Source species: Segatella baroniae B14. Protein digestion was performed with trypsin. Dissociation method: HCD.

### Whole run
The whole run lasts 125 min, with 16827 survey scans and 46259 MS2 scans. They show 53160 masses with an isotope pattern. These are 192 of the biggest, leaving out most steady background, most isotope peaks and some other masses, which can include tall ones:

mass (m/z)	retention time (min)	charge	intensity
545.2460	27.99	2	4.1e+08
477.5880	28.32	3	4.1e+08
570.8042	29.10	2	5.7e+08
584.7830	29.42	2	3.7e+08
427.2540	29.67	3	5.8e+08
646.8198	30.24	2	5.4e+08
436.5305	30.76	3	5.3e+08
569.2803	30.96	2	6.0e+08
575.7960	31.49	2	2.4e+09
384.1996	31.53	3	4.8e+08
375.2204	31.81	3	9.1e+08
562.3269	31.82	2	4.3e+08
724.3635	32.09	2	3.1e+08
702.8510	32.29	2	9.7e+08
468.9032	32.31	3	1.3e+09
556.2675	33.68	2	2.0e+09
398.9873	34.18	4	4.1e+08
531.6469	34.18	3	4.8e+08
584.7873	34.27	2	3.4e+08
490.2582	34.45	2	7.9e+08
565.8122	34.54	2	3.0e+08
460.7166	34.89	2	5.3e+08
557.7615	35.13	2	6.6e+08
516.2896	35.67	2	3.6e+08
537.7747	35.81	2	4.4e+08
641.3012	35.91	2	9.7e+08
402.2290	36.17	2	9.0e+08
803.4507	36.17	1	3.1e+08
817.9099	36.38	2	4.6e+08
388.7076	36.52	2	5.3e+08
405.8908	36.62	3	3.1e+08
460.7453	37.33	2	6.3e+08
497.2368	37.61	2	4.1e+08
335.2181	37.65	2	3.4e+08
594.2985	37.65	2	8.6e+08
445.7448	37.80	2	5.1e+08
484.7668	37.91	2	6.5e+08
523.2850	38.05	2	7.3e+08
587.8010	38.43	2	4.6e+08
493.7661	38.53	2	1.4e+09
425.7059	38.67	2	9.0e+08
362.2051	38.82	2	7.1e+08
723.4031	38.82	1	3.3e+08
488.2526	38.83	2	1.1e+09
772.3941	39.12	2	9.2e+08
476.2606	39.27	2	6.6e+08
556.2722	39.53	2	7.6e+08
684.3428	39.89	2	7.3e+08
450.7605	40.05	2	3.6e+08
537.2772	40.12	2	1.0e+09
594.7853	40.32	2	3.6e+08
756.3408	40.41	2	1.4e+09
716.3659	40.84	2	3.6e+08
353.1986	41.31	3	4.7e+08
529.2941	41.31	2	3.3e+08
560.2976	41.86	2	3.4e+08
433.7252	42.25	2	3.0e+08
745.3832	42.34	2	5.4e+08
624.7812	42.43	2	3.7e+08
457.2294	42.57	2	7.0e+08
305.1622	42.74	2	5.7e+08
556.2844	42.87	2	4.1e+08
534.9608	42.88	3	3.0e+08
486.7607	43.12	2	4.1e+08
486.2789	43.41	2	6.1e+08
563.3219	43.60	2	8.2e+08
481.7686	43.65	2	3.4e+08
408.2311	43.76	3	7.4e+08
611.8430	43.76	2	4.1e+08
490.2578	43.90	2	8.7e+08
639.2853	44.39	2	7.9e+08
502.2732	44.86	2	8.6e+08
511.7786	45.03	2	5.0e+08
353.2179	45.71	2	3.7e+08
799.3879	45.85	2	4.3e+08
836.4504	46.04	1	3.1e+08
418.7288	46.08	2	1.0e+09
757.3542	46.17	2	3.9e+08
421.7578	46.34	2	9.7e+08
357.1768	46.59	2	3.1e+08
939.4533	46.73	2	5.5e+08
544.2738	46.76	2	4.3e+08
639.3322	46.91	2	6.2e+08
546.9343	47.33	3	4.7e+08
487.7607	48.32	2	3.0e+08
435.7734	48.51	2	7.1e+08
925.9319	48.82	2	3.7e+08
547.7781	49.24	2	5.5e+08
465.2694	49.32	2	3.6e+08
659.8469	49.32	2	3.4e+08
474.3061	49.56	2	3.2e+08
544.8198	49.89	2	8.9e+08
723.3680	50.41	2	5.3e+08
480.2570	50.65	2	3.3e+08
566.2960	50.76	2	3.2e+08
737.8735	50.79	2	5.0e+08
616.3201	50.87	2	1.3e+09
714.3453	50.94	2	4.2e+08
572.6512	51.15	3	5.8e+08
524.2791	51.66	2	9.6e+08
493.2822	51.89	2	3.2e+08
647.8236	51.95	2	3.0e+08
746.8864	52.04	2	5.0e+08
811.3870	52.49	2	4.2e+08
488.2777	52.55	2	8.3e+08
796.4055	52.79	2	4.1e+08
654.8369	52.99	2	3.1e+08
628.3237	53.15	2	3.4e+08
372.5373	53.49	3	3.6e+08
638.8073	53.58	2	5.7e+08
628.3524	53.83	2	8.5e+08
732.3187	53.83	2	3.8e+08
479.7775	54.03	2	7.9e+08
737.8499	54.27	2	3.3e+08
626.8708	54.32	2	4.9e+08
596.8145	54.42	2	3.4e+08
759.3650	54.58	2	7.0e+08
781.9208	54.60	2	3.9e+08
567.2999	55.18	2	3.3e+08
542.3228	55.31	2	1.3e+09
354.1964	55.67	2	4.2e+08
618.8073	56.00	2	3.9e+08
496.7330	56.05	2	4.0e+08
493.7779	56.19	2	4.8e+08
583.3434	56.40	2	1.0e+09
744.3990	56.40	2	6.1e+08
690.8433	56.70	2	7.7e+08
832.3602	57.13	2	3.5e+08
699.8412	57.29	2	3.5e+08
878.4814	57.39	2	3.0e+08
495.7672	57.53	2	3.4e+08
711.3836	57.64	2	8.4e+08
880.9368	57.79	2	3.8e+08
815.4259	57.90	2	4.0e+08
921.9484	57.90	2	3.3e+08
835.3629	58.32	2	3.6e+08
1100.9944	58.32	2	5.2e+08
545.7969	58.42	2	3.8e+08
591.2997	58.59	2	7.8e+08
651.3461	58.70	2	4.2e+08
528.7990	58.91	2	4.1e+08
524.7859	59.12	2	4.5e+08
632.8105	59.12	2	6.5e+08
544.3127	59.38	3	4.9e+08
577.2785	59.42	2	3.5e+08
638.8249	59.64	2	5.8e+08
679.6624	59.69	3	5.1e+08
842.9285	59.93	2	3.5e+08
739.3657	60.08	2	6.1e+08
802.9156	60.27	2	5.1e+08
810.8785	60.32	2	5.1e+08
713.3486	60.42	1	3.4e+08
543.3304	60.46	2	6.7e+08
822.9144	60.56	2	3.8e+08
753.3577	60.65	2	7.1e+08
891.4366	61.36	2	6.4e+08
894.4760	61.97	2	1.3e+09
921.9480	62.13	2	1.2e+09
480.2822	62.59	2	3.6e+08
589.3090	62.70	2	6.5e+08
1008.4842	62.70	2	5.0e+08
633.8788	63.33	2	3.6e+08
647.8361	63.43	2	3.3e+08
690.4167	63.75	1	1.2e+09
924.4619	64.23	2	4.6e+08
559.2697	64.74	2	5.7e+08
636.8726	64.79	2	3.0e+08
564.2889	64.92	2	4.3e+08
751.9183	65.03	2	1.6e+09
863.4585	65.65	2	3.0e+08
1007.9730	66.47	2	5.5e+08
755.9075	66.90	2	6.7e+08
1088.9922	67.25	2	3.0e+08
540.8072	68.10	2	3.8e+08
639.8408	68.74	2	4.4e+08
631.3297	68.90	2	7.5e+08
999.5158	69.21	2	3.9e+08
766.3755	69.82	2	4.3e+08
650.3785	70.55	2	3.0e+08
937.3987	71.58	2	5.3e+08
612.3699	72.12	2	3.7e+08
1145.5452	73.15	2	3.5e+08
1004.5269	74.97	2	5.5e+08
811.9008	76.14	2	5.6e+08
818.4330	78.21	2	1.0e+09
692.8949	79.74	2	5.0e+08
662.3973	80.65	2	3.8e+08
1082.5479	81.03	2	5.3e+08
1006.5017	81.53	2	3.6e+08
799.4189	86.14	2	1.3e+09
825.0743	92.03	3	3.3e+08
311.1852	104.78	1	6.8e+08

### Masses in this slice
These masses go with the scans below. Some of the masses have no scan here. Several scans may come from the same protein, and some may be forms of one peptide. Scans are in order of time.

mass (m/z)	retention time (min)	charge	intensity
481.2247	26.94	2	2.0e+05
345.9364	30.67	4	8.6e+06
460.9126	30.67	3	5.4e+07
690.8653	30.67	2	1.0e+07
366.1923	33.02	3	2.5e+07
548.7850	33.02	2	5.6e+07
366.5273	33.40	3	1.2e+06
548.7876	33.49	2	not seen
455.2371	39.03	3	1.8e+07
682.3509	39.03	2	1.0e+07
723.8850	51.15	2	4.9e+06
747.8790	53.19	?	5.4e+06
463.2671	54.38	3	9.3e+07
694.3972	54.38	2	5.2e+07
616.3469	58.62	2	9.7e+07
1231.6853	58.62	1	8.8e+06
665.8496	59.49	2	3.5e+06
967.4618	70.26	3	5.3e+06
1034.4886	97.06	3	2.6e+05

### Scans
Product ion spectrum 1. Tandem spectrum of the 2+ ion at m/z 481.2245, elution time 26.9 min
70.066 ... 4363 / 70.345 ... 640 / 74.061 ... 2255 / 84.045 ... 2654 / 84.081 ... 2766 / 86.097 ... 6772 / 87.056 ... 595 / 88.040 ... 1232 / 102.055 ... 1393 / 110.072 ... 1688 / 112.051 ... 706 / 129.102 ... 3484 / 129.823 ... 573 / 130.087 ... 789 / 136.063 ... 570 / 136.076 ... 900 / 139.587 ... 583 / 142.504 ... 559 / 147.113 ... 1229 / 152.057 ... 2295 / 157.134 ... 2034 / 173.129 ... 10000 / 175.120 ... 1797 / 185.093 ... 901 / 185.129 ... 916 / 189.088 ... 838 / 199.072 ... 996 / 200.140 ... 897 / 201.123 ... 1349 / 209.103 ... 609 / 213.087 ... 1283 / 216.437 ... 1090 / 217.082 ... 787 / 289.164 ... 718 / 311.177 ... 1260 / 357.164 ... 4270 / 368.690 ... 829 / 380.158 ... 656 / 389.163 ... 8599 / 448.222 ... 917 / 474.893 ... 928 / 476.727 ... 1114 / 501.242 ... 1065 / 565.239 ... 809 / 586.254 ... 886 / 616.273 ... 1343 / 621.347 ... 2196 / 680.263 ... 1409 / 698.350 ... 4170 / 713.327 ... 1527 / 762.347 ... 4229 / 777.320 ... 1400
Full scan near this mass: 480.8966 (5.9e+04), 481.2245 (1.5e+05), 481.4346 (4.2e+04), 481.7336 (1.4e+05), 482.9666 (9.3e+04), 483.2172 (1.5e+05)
Matches: no confident match

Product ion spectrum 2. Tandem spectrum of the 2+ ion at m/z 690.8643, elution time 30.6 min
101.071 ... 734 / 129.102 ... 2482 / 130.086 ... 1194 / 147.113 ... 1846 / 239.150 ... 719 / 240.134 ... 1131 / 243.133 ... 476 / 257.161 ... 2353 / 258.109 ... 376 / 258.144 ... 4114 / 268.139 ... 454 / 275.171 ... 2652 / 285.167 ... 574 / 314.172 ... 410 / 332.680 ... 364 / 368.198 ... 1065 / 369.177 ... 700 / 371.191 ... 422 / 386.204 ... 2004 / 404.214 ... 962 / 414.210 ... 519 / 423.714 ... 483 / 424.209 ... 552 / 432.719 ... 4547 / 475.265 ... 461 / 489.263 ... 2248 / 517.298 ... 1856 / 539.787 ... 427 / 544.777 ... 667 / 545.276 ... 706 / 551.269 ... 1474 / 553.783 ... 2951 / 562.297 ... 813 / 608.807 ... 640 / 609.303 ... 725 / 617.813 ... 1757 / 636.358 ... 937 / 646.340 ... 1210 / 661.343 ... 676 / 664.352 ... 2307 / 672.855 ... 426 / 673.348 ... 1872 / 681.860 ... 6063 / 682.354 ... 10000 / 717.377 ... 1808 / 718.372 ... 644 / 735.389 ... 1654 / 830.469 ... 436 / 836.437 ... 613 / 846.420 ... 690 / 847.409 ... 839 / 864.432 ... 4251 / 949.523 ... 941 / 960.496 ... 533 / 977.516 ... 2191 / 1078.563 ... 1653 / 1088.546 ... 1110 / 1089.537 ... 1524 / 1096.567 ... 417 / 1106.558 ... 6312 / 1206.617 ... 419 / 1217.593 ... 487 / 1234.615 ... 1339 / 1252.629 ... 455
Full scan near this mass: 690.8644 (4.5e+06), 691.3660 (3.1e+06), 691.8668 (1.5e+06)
Matches: {"QREHIAELEQK": "very high"}
From: Putative lipoprotein (PBR_1499, D8DTR5, Segatella baroniae)
What each peak is: y1 147.113 | y2 275.171 | y3 404.214 | y4 517.298 | y5 646.340 | y6 717.377 | y7 830.469 | y9 1096.567 | b2 285.167 | b3 414.210 | b4 551.269 | b5 664.352 | b5++ 332.680 | b6 735.389 | b6++ 368.198 | b7 864.432 | b7++ 432.719 | b8 977.516 | b8++ 489.263 | b9 1106.558 | b9++ 553.783 | b10 1234.615 | b10++ 617.813 | y1-H2O 129.102 | y1-NH3 130.086 | y2-H2O 257.161 | y2-NH3 258.144 | y3-H2O 386.204 | b2-NH3 268.139 | b7-H2O 846.420 | b7-NH3 847.409 | b7-H2O++ 423.714 | b7-NH3++ 424.209 | b8-NH3 960.496 | b9-H2O 1088.546 | b9-NH3 1089.537 | b9-H2O++ 544.777 | b9-NH3++ 545.276 | b10-NH3 1217.593 | b10-H2O++ 608.807 | b10-NH3++ 609.303 | a1 101.071 | a5 636.358 | a7 836.437 | a8 949.523 | a9 1078.563 | a10 1206.617 | p-H2O++ 681.860 | p-NH3++ 682.354 | int(EL) 243.133 | int(EQ) 258.109 | int(IAE) 314.172 | int(LEQ) 371.191

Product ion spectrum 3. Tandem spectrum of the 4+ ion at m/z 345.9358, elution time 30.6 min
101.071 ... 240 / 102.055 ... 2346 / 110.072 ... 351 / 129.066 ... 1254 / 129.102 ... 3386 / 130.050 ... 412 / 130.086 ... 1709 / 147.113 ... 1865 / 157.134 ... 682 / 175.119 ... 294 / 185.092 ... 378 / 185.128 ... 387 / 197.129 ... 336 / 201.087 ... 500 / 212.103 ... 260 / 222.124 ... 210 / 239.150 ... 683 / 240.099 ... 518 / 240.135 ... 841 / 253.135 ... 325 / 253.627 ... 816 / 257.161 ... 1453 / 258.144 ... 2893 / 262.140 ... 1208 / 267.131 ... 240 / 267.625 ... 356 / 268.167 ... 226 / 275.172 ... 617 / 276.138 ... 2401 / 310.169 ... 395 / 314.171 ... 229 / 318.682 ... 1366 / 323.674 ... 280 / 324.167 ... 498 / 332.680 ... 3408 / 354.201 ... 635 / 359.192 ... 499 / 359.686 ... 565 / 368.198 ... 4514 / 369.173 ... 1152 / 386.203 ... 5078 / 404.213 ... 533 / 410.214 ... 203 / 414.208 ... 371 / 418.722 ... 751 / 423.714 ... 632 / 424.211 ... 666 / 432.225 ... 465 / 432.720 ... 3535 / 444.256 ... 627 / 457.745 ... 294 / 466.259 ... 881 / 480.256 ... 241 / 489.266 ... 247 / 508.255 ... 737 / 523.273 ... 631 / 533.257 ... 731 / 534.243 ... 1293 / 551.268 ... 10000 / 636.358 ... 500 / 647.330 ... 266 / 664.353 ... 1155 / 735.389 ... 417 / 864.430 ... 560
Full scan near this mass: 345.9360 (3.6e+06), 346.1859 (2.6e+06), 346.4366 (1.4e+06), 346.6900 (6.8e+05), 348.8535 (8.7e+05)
The same neutral mass as scan 2, in a different charge state and at about the same time. Recurring here: that scan's b6, b6++, b7, b7++, b8++, y1, y2 and y3.
Matches: {"QREHIAELEQK": "very high"}
From: Putative lipoprotein (PBR_1499, D8DTR5, Segatella baroniae)
What each peak is: y1 147.113 | y2 275.172 | y3 404.213 | y5++ 323.674 | y6++ 359.192 | b3 414.208 | b4 551.268 | b4++ 276.138 | b5 664.353 | b5++ 332.680 | b5+++ 222.124 | b6 735.389 | b6++ 368.198 | b7 864.430 | b7++ 432.720 | b8++ 489.266 | y1-H2O 129.102 | y1-NH3 130.086 | y2-H2O 257.161 | y2-NH3 258.144 | y3-H2O 386.203 | b4-H2O 533.257 | b4-NH3 534.243 | b4-H2O++ 267.131 | b4-NH3++ 267.625 | b5-NH3 647.330 | b5-NH3++ 324.167 | b6-NH3++ 359.686 | b7-H2O++ 423.714 | b7-NH3++ 424.211 | b8-H2O++ 480.256 | a1 101.071 | a4 523.273 | a5 636.358 | int(IA-CO) 157.134 | int(IA) 185.128 | int(AE) 201.087 | int(IAE) 314.171 | imm. E 102.055 | imm. H 110.072

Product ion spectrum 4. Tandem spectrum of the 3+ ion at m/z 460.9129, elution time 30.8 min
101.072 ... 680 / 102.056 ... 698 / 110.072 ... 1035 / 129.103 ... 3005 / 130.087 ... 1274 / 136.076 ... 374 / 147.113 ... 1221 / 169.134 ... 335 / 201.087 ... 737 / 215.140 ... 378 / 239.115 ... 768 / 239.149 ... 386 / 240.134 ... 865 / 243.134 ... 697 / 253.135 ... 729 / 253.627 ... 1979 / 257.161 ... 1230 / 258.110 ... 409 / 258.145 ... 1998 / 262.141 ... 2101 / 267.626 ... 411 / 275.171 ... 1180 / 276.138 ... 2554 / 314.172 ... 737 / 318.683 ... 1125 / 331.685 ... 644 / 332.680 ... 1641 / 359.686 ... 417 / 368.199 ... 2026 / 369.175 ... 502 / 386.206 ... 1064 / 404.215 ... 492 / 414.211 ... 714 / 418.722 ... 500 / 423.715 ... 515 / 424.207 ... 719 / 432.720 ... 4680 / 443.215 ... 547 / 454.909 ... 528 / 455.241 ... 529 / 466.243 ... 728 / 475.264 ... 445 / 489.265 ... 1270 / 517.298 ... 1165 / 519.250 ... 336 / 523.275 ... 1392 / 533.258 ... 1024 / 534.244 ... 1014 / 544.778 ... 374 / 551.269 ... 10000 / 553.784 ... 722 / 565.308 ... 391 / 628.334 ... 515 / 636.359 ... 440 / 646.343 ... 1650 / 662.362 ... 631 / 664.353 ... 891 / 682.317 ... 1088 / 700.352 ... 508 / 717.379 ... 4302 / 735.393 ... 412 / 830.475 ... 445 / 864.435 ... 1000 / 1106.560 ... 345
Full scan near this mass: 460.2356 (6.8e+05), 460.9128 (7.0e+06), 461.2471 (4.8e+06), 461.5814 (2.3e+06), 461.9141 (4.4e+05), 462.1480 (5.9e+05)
Same neutral mass as scan 3, at another charge and at about the same time. Shared peaks include scan 3's b6, b6++, b7, b7++, b8++, y1, y2 and y3.
Matches: {"QREHIAELEQK": "very high"}
From: Putative lipoprotein (PBR_1499, D8DTR5, Segatella baroniae)
What each peak is: y1 147.113 | y2 275.171 | y3 404.215 | y4 517.298 | y5 646.343 | y6 717.379 | b3 414.211 | b4 551.269 | b4++ 276.138 | b5 664.353 | b5++ 332.680 | b6 735.393 | b6++ 368.199 | b7 864.435 | b7++ 432.720 | b8++ 489.265 | b9 1106.560 | b9++ 553.784 | y1-H2O 129.103 | y1-NH3 130.087 | y2-H2O 257.161 | y2-NH3 258.145 | y3-H2O 386.206 | y5-H2O 628.334 | y6-NH3 700.352 | y8-H2O++ 475.264 | b4-H2O 533.258 | b4-NH3 534.244 | b4-NH3++ 267.626 | b6-NH3++ 359.686 | b7-H2O++ 423.715 | b7-NH3++ 424.207 | b9-H2O++ 544.778 | a1 101.072 | a4 523.275 | a5 636.359 | p-H2O+++ 454.909 | p-NH3+++ 455.241 | int(AE) 201.087 | int(EL-CO) 215.140 | int(EL) 243.134 | int(EQ) 258.110 | int(IAE) 314.172 | int(AELE) 443.215 | imm. E 102.056 | imm. H 110.072

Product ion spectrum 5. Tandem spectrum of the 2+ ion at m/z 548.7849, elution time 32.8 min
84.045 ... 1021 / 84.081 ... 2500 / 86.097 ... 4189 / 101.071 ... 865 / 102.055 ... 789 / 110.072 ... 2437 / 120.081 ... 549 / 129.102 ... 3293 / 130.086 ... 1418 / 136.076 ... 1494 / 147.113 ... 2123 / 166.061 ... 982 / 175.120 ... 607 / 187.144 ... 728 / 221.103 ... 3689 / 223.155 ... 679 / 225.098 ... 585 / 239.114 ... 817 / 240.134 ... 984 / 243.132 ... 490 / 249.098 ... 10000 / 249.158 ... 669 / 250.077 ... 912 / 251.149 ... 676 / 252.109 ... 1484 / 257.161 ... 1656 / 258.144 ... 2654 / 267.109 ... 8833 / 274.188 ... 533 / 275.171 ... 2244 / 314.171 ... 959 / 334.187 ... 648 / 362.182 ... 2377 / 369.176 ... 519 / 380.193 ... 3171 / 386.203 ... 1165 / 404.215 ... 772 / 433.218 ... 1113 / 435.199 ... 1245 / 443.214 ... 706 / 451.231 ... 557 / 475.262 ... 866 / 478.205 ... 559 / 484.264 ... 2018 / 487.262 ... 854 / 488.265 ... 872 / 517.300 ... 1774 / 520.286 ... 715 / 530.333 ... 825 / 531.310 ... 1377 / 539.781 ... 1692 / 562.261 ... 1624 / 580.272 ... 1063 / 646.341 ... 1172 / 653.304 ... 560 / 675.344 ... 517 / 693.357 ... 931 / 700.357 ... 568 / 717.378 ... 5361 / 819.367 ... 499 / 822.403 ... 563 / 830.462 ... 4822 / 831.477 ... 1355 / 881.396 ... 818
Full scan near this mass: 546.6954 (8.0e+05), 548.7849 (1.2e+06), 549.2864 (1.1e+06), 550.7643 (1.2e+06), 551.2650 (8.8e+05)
Relative to scan 2, the neutral mass is about 284.16 Da lighter. The peaks in common include that scan's y1, y2, y3, y4, y5, y6 and y7. Shifted by that mass: scan 2's b4 to 267.109 (b2 here), b5 to 380.193 (b3 here), b6 to 451.231 (b4 here), b7 to 580.272 (b5 here), b8 to 693.357 (b6 here).
Matches: {"EHIAELEQK": "very high"}
From: Putative lipoprotein (PBR_1499, D8DTR5, Segatella baroniae)
What each peak is: y1 147.113 | y2 275.171 | y3 404.215 | y4 517.300 | y5 646.341 | y6 717.378 | y7 830.462 | y8++ 484.264 | b2 267.109 | b3 380.193 | b4 451.231 | b5 580.272 | b6 693.357 | b7 822.403 | y1-H2O 129.102 | y1-NH3 130.086 | y2-H2O 257.161 | y2-NH3 258.144 | y3-H2O 386.203 | y6-NH3 700.357 | y8-H2O++ 475.262 | b2-H2O 249.098 | b3-H2O 362.182 | b4-H2O 433.218 | b5-H2O 562.261 | b6-H2O 675.344 | a1 102.055 | a2 239.114 | p-H2O++ 539.781 | int(HI-CO) 223.155 | int(EL) 243.132 | int(HI) 251.149 | int(IAE) 314.171 | int(AELE) 443.214 | imm. E-H2O 84.045 | imm. K-NH3 84.081 | imm. L/I 86.097 | imm. Q 101.071 | imm. H 110.072

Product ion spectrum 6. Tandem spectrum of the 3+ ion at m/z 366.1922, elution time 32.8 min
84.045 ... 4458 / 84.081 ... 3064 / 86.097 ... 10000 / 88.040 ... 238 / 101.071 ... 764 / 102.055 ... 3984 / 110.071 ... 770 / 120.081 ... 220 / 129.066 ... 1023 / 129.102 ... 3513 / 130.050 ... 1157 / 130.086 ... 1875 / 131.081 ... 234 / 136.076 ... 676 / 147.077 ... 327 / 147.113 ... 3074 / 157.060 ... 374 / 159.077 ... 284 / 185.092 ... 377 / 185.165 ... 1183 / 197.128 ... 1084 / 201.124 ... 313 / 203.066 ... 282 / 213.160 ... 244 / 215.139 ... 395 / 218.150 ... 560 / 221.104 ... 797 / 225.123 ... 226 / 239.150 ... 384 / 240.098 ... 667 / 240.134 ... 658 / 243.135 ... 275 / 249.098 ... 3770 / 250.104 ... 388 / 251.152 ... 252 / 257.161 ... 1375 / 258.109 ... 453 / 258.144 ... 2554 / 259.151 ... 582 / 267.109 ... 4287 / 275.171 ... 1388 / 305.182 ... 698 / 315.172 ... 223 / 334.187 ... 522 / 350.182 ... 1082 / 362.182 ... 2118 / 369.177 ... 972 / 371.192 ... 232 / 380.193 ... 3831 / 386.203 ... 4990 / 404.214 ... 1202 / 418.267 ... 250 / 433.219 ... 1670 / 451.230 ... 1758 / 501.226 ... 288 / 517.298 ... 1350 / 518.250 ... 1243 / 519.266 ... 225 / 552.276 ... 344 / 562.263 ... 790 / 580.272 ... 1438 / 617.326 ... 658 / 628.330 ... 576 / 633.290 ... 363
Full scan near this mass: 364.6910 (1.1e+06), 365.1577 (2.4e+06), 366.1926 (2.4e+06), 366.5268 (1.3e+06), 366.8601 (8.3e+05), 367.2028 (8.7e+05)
The same neutral mass as scan 5, at another charge and at about the same time. Recurring here: scan 5's b2, b3, b4, b5, y1, y2, y3 and y4.
Matches: {"EHIAELEQK": "very high"}
From: Putative lipoprotein (PBR_1499, D8DTR5, Segatella baroniae)
What each peak is: y1 147.113 | y2 275.171 | y3 404.214 | y4 517.298 | y4++ 259.151 | b2 267.109 | b3 380.193 | b4 451.230 | b5 580.272 | y1-H2O 129.102 | y1-NH3 130.086 | y2-H2O 257.161 | y2-NH3 258.144 | y3-H2O 386.203 | y5-H2O 628.330 | b2-H2O 249.098 | b3-H2O 362.182 | b4-H2O 433.219 | b5-H2O 562.263 | a1 102.055 | a5 552.276 | int(EL-CO) 215.139 | int(EL-H2O) 225.123 | int(EQ-H2O) 240.098 | int(EL) 243.135 | int(HI) 251.152 | int(EQ) 258.109 | int(LEQ) 371.192 | imm. E-H2O 84.045 | imm. K-NH3 84.081 | imm. L/I 86.097 | imm. Q 101.071 | imm. H 110.071

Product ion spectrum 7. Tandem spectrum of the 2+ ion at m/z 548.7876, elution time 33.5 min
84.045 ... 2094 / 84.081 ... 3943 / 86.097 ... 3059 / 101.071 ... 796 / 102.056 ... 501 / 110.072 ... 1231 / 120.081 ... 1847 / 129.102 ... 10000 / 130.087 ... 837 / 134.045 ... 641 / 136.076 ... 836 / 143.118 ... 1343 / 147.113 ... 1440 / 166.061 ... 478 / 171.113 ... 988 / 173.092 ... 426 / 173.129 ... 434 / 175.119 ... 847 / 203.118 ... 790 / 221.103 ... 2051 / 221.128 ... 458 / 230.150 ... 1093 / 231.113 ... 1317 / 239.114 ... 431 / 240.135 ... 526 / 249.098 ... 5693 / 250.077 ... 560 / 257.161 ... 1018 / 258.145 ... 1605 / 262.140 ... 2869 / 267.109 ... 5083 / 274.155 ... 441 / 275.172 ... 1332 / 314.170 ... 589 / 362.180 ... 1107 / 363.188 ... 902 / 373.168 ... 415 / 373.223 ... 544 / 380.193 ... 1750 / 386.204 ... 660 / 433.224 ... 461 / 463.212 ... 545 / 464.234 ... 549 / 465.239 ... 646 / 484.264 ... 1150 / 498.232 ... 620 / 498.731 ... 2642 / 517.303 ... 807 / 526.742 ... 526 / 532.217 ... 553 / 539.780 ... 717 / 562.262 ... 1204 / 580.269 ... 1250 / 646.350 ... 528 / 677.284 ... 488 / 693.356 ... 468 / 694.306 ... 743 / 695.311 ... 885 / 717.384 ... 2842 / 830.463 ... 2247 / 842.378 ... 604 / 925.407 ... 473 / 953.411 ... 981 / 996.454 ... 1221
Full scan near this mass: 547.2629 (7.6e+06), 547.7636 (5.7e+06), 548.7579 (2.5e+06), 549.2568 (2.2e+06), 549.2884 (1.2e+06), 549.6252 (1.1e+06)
Same precursor as scan 5. Shared peaks include that scan's b6, y1, y2, y4, y5, y6, y7 and y8++.
Matches: {"EHIAELEQK": "very high"}
From: Putative lipoprotein (PBR_1499, D8DTR5, Segatella baroniae)
What each peak is: y1 147.113 | y2 275.172 | y4 517.303 | y5 646.350 | y6 717.384 | y7 830.463 | y8++ 484.264 | b2 267.109 | b3 380.193 | b5 580.269 | b6 693.356 | y1-H2O 129.102 | y1-NH3 130.087 | y2-H2O 257.161 | y2-NH3 258.145 | y3-H2O 386.204 | b2-H2O 249.098 | b3-H2O 362.180 | b4-H2O 433.224 | b5-H2O 562.262 | a1 102.056 | a2 239.114 | p-H2O++ 539.780 | int(IAE) 314.170 | imm. E-H2O 84.045 | imm. K-NH3 84.081 | imm. L/I 86.097 | imm. Q 101.071 | imm. H 110.072

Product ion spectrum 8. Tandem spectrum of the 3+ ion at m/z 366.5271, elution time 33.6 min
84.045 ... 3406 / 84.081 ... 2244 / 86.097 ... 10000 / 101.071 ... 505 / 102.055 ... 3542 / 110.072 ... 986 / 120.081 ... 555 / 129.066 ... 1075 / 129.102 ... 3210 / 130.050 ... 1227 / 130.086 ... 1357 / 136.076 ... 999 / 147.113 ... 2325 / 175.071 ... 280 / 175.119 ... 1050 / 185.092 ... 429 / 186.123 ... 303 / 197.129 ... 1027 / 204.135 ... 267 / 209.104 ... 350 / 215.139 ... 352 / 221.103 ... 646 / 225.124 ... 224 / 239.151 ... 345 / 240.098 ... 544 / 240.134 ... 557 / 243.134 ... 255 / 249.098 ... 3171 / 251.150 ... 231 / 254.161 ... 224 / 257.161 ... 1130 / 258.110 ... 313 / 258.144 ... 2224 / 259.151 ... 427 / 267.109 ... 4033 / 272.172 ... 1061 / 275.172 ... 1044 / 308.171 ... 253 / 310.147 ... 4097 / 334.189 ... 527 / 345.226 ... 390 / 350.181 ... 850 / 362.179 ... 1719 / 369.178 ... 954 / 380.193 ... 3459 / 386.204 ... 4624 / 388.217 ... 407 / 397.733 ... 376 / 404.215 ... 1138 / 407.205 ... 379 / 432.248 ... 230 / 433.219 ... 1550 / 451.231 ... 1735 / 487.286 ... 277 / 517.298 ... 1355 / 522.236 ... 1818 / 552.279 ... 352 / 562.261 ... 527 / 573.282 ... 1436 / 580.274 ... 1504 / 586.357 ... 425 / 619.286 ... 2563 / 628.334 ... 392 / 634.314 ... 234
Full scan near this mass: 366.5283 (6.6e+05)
Matches: {"EHIAELEQK isolated at M+1": "very high"}
From: Putative lipoprotein (PBR_1499, D8DTR5, Segatella baroniae)
What each peak is: y1 147.113 | y2 275.172 | y3 404.215 | y4 517.298 | y4++ 259.151 | b2 267.109 | b3 380.193 | b4 451.231 | b5 580.274 | y1-H2O 129.102 | y1-NH3 130.086 | y2-H2O 257.161 | y2-NH3 258.144 | y3-H2O 386.204 | y5-H2O 628.334 | b2-H2O 249.098 | b3-H2O 362.179 | b4-H2O 433.219 | b5-H2O 562.261 | a1 102.055 | a5 552.279 | int(EL-CO) 215.139 | int(EL-H2O) 225.124 | int(EQ-H2O) 240.098 | int(EL) 243.134 | int(HI) 251.150 | int(EQ) 258.110 | imm. E-H2O 84.045 | imm. K-NH3 84.081 | imm. L/I 86.097 | imm. Q 101.071 | imm. H 110.072

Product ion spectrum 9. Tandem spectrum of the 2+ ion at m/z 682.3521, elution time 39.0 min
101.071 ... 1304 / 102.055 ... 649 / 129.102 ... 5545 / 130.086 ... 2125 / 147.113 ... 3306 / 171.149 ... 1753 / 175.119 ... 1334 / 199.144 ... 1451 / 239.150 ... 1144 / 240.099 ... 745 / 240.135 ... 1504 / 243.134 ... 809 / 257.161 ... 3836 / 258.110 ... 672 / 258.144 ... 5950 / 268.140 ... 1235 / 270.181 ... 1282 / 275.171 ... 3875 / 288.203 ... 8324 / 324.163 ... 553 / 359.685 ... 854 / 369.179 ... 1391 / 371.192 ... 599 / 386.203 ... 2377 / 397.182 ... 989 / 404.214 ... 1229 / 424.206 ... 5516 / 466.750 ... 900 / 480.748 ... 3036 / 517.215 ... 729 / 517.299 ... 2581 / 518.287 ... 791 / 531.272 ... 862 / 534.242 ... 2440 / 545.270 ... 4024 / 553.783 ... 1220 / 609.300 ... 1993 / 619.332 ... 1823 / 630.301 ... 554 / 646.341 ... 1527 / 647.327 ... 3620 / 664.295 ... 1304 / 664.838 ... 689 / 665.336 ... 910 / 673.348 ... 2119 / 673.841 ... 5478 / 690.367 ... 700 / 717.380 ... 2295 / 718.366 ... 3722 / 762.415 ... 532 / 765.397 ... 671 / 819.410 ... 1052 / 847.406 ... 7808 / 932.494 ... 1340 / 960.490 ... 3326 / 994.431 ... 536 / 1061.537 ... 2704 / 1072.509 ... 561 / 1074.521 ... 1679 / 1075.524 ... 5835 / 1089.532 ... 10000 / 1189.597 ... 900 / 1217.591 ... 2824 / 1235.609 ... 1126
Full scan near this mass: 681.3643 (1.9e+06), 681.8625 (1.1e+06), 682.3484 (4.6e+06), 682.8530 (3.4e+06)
Compared with scan 2, this peptide measures about 17.02 Da lighter. Recurring here: scan 2's y1, y2, y3, y4, y5 and y6. Shifted by that mass, divided by the ion's charge: scan 2's b2 to 268.140, b3 to 397.182, b4 to 534.242, b5 to 647.327, b5++ to 324.163.
Matches: {"[-17.0265]-QREHIAELEQK": "very high"}
From: Putative lipoprotein (PBR_1499, D8DTR5, Segatella baroniae)
What each peak is: y1 147.113 | y2 275.171 | y3 404.214 | y4 517.299 | y5 646.341 | y6 717.380 | b2 268.140 | b3 397.182 | b4 534.242 | b5 647.327 | b5++ 324.163 | b6 718.366 | b6++ 359.685 | b7 847.406 | b7++ 424.206 | b8 960.490 | b8++ 480.748 | b9 1089.532 | b9++ 545.270 | b10 1217.591 | b10++ 609.300 | y1-H2O 129.102 | y1-NH3 130.086 | y2-H2O 257.161 | y2-NH3 258.144 | y3-H2O 386.203 | b4-NH3 517.215 | b5-NH3 630.301 | b9-NH3 1072.509 | a5 619.332 | a6 690.367 | a7 819.410 | a8 932.494 | a9 1061.537 | a10 1189.597 | p-H2O++ 673.348 | p-NH3++ 673.841 | int(EQ-H2O) 240.099 | int(EL) 243.134 | int(EQ) 258.110 | int(LEQ) 371.192 | imm. Q 101.071 | imm. E 102.055

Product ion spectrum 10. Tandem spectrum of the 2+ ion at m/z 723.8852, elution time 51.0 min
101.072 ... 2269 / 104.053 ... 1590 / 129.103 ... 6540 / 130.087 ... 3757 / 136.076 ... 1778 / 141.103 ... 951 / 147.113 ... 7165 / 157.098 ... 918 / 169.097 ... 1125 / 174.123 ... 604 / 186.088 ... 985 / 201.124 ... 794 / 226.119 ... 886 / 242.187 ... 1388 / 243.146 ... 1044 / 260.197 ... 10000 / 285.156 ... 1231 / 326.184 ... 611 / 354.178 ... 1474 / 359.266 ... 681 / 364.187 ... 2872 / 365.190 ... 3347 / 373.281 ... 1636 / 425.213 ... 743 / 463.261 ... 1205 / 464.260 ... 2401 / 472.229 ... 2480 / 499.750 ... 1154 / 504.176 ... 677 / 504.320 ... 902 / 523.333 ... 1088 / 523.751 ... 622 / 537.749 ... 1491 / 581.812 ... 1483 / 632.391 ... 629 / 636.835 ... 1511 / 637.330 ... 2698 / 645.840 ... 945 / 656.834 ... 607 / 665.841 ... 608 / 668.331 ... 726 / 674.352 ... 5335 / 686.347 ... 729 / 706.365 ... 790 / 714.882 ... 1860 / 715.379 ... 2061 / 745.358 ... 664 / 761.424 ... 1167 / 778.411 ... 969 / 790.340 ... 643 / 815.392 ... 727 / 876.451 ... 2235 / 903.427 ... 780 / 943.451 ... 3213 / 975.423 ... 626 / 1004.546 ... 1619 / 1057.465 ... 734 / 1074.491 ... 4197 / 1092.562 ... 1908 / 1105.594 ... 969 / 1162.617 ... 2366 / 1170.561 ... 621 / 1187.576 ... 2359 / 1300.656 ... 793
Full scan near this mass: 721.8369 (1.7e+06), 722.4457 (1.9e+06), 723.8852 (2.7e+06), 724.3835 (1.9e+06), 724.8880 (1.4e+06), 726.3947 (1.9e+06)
Matches: {"AAPGYHM[+15.9949]AKMIIK": "high"}
From: Glycogen phosphorylase, muscle form (PYGM, P00489, Oryctolagus cuniculus), a common contaminant
What each peak is: y1 147.113 | y2 260.197 | y3 373.281 | y4 504.320 | b9 943.451 | b9++ 472.229 | b10 1074.491 | b10++ 537.749 | b11 1187.576 | b12 1300.656 | y1-H2O 129.103 | y1-NH3 130.087 | y2-H2O 242.187 | b10-NH3 1057.465 | p-H2O++ 714.882 | p-NH3++ 715.379 | int(AP-CO) 141.103 | int(AP) 169.097 | int(APG) 226.119 | imm. M 104.053 | imm. Y 136.076

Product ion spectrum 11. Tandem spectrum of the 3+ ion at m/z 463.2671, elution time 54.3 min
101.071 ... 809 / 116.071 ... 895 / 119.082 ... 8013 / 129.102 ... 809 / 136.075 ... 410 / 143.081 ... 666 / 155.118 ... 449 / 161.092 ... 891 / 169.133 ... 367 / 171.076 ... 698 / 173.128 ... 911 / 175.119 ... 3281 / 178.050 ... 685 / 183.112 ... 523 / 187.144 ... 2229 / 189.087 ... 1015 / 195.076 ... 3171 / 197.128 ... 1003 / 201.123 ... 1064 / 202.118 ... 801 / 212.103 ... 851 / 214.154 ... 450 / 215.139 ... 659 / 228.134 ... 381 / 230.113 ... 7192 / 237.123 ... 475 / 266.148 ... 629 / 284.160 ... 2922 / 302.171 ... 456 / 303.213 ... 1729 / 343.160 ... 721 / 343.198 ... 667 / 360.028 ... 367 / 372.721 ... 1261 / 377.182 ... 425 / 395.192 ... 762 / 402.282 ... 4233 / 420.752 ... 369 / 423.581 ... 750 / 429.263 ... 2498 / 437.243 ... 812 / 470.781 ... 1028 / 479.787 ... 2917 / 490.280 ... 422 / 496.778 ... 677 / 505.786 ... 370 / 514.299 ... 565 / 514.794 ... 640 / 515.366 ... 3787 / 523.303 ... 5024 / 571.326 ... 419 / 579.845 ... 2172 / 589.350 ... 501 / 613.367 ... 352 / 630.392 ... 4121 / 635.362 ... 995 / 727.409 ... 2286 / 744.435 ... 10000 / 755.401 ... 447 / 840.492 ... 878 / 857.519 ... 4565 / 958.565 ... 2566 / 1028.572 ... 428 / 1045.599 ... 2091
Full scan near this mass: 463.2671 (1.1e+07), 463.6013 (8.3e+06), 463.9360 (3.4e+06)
Matches: {"TQLSTLNDIVKR": "very high"}
From: Putative lipoprotein (PBR_1499, D8DTR5, Segatella baroniae)
What each peak is: y1 175.119 | y2 303.213 | y3 402.282 | y4 515.366 | y5 630.392 | y6 744.435 | y6++ 372.721 | y7 857.519 | y7++ 429.263 | y8 958.565 | y8++ 479.787 | y9 1045.599 | y9++ 523.303 | y10++ 579.845 | b2 230.113 | b3 343.198 | y5-NH3 613.367 | y6-NH3 727.409 | y7-NH3 840.492 | y7-NH3++ 420.752 | y8-H2O++ 470.781 | y9-NH3 1028.572 | y9-H2O++ 514.299 | y9-NH3++ 514.794 | y10-NH3++ 571.326 | y11-NH3++ 635.362 | b2-H2O 212.103 | a2 202.118 | int(ST-CO) 161.092 | int(ST-H2O) 171.076 | int(LS-CO) 173.128 | int(LS-H2O) 183.112 | int(TL-CO) 187.144 | int(ST) 189.087 | int(TL-H2O) 197.128 | int(LS) 201.123 | int(TL) 215.139 | int(LN) 228.134 | int(LST-H2O) 284.160 | int(LST) 302.171 | int(LND) 343.160 | imm. Q 101.071

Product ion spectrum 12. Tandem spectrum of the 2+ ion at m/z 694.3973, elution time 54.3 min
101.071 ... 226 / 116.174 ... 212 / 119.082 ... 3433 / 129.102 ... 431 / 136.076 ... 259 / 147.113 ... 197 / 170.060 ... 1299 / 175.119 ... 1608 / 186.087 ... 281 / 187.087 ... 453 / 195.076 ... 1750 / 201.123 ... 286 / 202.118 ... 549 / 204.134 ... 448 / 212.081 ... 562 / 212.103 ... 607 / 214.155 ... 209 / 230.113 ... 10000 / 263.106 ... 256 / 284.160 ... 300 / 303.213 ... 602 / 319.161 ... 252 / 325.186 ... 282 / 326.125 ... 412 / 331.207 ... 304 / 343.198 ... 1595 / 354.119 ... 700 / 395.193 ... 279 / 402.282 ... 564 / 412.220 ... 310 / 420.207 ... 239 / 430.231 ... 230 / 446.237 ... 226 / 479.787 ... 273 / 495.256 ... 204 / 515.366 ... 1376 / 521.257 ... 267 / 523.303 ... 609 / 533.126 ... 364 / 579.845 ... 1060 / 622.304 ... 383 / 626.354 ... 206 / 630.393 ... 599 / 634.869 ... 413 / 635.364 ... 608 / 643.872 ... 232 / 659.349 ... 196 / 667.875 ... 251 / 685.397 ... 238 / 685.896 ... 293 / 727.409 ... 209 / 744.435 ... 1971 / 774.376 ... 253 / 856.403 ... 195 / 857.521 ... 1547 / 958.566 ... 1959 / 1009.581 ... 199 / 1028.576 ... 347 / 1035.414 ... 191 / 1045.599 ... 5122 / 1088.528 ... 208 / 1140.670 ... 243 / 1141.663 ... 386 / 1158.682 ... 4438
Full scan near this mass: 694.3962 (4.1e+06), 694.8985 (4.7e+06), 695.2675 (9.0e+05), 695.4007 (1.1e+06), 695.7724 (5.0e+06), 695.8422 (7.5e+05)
The same neutral mass as scan 11, at another charge and at about the same time. Shared peaks include that scan's y5, y6, y7, y8, y8++, y9, y9++ and y10++.
Matches: {"TQLSTLNDIVKR": "very high"}
From: Putative lipoprotein (PBR_1499, D8DTR5, Segatella baroniae)
What each peak is: y1 175.119 | y2 303.213 | y3 402.282 | y4 515.366 | y5 630.393 | y6 744.435 | y7 857.521 | y8 958.566 | y8++ 479.787 | y9 1045.599 | y9++ 523.303 | y10 1158.682 | y10++ 579.845 | y11++ 643.872 | b2 230.113 | b3 343.198 | b4 430.231 | y6-NH3 727.409 | y9-NH3 1028.576 | y10-H2O 1140.670 | y10-NH3 1141.663 | y11-H2O++ 634.869 | y11-NH3++ 635.364 | b2-H2O 212.103 | b3-H2O 325.186 | b4-H2O 412.220 | b6-H2O 626.354 | b8-NH3 856.403 | a2 202.118 | p-H2O++ 685.397 | int(LS) 201.123 | imm. Q 101.071 | p-H2O++ isotope 685.896

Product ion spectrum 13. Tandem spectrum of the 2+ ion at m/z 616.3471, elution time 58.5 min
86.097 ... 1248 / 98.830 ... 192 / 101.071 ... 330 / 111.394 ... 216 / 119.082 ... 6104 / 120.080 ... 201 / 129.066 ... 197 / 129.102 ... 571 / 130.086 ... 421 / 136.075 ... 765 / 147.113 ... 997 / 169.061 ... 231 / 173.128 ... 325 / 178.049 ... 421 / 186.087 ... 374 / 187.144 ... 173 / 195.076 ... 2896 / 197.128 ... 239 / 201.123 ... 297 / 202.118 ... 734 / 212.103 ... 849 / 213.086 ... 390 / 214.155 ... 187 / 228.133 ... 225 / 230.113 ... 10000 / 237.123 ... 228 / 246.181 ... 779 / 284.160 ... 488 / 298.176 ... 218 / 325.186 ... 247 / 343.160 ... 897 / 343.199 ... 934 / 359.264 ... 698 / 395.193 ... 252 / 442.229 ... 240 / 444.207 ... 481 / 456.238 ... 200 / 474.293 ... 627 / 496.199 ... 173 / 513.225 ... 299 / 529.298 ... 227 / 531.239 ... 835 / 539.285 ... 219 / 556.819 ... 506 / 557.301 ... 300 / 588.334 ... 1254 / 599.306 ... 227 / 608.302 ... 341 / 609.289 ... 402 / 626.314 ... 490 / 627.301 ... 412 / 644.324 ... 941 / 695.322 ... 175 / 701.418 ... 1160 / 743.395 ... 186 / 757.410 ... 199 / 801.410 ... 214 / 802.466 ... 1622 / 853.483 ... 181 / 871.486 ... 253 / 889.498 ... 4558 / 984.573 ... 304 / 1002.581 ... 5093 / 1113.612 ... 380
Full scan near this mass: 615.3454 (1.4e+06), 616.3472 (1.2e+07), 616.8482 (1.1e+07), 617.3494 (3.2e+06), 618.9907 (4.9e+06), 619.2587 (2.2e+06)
Compared with scan 11, this peptide measures about 156.10 Da lighter. Recurring here: that scan's b2 and b3. Shifted by that mass: scan 11's y2 to 147.113 (y1 here), y3 to 246.181 (y2 here), y4 to 359.264 (y3 here), y5 to 474.293 (y4 here), y6 to 588.334 (y5 here).
Matches: {"TQLSTLNDIVK": "very high"}
From: Putative lipoprotein (PBR_1499, D8DTR5, Segatella baroniae)
What each peak is: y1 147.113 | y2 246.181 | y3 359.264 | y4 474.293 | y5 588.334 | y6 701.418 | y7 802.466 | y8 889.498 | y9 1002.581 | b2 230.113 | b3 343.199 | y1-H2O 129.102 | y1-NH3 130.086 | y8-H2O 871.486 | y9-H2O 984.573 | y10-NH3 1113.612 | y10-H2O++ 556.819 | b2-H2O 212.103 | b2-NH3 213.086 | b3-H2O 325.186 | a2 202.118 | int(LS-CO) 173.128 | int(LS) 201.123 | int(LN) 228.133 | int(LND) 343.160 | int(NDIV) 442.229 | int(TLND) 444.207 | imm. L/I 86.097 | imm. Q 101.071

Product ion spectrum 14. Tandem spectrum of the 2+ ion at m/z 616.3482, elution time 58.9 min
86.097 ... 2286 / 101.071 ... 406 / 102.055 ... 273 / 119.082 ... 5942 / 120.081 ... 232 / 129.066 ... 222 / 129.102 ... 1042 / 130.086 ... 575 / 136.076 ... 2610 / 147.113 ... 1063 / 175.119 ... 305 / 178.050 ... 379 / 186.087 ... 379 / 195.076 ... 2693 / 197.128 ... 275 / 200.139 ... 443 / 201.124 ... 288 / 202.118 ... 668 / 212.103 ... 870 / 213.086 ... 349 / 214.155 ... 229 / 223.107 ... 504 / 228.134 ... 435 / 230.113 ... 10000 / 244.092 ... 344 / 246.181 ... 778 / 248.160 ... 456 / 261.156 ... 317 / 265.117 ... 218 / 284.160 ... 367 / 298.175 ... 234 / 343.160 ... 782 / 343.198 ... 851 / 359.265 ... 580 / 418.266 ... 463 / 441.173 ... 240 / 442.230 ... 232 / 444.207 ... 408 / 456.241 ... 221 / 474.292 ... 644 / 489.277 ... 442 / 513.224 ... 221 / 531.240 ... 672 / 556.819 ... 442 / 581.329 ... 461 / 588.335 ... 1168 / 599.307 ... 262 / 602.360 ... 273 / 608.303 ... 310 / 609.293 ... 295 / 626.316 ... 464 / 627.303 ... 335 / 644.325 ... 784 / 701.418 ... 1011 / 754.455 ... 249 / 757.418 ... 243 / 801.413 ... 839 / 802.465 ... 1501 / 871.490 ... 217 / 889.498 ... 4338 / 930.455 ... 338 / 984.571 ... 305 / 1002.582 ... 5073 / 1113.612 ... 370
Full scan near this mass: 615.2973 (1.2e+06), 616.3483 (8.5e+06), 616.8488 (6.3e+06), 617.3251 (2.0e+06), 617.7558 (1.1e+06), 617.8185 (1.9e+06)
The same precursor as scan 13 and at about the same time. Shared peaks include that scan's y2, y3, y4, y5, y6, y7, y8 and y9.
Matches: {"TQLSTLNDIVK": "very high"}
From: Putative lipoprotein (PBR_1499, D8DTR5, Segatella baroniae)
What each peak is: y1 147.113 | y2 246.181 | y3 359.265 | y4 474.292 | y5 588.335 | y6 701.418 | y7 802.465 | y8 889.498 | y9 1002.582 | b2 230.113 | b3 343.198 | y1-H2O 129.102 | y1-NH3 130.086 | y8-H2O 871.490 | y9-H2O 984.571 | y10-NH3 1113.612 | y10-H2O++ 556.819 | b2-H2O 212.103 | b2-NH3 213.086 | a2 202.118 | int(LN-CO) 200.139 | int(LS) 201.124 | int(LN) 228.134 | int(LND) 343.160 | int(NDIV) 442.230 | int(TLND) 444.207 | int(LNDI) 456.241 | imm. L/I 86.097 | imm. Q 101.071

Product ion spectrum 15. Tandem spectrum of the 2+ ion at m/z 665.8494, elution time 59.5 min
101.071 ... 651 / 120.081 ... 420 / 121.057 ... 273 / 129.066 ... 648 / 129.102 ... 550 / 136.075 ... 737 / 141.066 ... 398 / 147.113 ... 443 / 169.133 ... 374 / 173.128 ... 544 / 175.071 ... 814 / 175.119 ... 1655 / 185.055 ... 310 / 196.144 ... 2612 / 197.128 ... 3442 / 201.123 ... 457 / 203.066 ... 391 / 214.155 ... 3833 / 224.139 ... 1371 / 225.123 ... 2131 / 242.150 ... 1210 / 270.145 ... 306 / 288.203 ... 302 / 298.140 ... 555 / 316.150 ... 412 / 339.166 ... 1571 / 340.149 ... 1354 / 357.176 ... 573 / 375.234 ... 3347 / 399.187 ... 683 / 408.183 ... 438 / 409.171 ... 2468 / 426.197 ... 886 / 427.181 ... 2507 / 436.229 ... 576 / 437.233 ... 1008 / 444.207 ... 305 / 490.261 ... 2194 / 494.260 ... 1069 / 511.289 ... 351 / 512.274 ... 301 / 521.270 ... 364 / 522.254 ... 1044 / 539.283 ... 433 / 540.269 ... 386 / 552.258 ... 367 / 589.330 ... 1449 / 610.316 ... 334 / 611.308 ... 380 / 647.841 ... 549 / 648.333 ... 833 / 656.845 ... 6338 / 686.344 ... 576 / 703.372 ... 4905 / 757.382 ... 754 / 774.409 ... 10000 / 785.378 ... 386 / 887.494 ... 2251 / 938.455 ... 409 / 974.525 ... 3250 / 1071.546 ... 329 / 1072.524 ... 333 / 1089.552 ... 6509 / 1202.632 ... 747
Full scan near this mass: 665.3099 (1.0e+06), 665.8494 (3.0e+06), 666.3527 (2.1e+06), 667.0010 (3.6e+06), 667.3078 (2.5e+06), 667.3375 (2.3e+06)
Matches: {"QLDSLANVDSLR": "very high"}
From: Putative lipoprotein (PBR_1499, D8DTR5, Segatella baroniae)
What each peak is: y1 175.119 | y2 288.203 | y3 375.234 | y4 490.261 | y5 589.330 | y6 703.372 | y7 774.409 | y8 887.494 | y9 974.525 | y10 1089.552 | y11 1202.632 | b2 242.150 | b3 357.176 | b4 444.207 | y6-NH3 686.344 | y7-NH3 757.382 | y10-H2O 1071.546 | y10-NH3 1072.524 | b2-H2O 224.139 | b2-NH3 225.123 | b3-H2O 339.166 | b3-NH3 340.149 | b4-H2O 426.197 | b4-NH3 427.181 | b5-H2O 539.283 | b5-NH3 540.269 | b6-H2O 610.316 | b6-NH3 611.308 | b9-H2O 938.455 | a1 101.071 | a2 214.155 | p-H2O++ 656.845 | int(SL-CO) 173.128 | int(DS-CO) 175.071 | int(DS-H2O) 185.055 | int(SL) 201.123 | int(DS) 203.066 | int(LDS-H2O) 298.140 | int(LDS) 316.150

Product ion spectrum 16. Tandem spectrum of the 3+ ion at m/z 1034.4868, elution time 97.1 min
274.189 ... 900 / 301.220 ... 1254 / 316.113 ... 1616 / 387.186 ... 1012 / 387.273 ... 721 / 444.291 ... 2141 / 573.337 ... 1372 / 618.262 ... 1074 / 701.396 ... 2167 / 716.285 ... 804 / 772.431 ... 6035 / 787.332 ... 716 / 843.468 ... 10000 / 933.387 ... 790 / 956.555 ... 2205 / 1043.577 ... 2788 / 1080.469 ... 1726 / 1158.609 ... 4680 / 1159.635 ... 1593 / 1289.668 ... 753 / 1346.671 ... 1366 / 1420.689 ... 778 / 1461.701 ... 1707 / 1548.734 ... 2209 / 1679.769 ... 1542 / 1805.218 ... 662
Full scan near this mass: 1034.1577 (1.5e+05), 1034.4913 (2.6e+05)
Matches: {"AEDVTSMAQFIQVMSDGMDSIAAQEGIVR isolated at M+2": "very high"}
From: Putative lipoprotein (PBR_1499, D8DTR5, Segatella baroniae)
What each peak is: y2 274.189 | y3 387.273 | y4 444.291 | y5 573.337 | y6 701.396 | y7 772.431 | y8 843.468 | y9 956.555 | y10 1043.577 | y11 1158.609 | y12 1289.668 | y13 1346.671 | y14 1461.701 | y15 1548.734 | y16 1679.769 | b3 316.113 | b9 933.387 | b10 1080.469 | b13 1420.689 | b7-H2O 716.285 | b8-H2O 787.332 | int(DSIA) 387.186

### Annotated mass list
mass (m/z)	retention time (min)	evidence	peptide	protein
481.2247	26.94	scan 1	unlabelled	-
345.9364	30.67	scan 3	QREHIAELEQK	Putative lipoprotein (D8DTR5)
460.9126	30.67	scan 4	QREHIAELEQK	Putative lipoprotein (D8DTR5)
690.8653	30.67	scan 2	QREHIAELEQK	Putative lipoprotein (D8DTR5)
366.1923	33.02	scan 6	EHIAELEQK	Putative lipoprotein (D8DTR5)
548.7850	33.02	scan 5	EHIAELEQK	Putative lipoprotein (D8DTR5)
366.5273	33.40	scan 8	EHIAELEQK isolated at M+1	Putative lipoprotein (D8DTR5)
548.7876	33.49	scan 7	EHIAELEQK	Putative lipoprotein (D8DTR5)
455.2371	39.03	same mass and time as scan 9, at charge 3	[-17.0265]-QREHIAELEQK	Putative lipoprotein (D8DTR5)
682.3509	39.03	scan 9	[-17.0265]-QREHIAELEQK	Putative lipoprotein (D8DTR5)
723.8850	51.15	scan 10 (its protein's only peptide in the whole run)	AAPGYHM[+15.9949]AKMIIK	PYGM of Oryctolagus cuniculus, a contaminant (rests on one peptide)
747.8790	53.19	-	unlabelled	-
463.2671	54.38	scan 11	TQLSTLNDIVKR	Putative lipoprotein (D8DTR5)
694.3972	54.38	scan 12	TQLSTLNDIVKR	Putative lipoprotein (D8DTR5)
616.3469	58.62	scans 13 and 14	TQLSTLNDIVK	Putative lipoprotein (D8DTR5)
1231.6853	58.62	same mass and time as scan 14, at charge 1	TQLSTLNDIVK	Putative lipoprotein (D8DTR5)
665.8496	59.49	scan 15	QLDSLANVDSLR	Putative lipoprotein (D8DTR5)
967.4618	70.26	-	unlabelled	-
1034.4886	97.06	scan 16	AEDVTSMAQFIQVMSDGMDSIAAQEGIVR isolated at M+2	Putative lipoprotein (D8DTR5)

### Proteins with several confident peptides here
- Scans 2, 3, 4, 5, 6, 7, 8, 9, 11, 12, 13, 14, 15 and 16: 6 peptides of Putative lipoprotein (PBR_1499, D8DTR5, Segatella baroniae). These scans cover residues 33-73 and 90-112 of its 290 residues.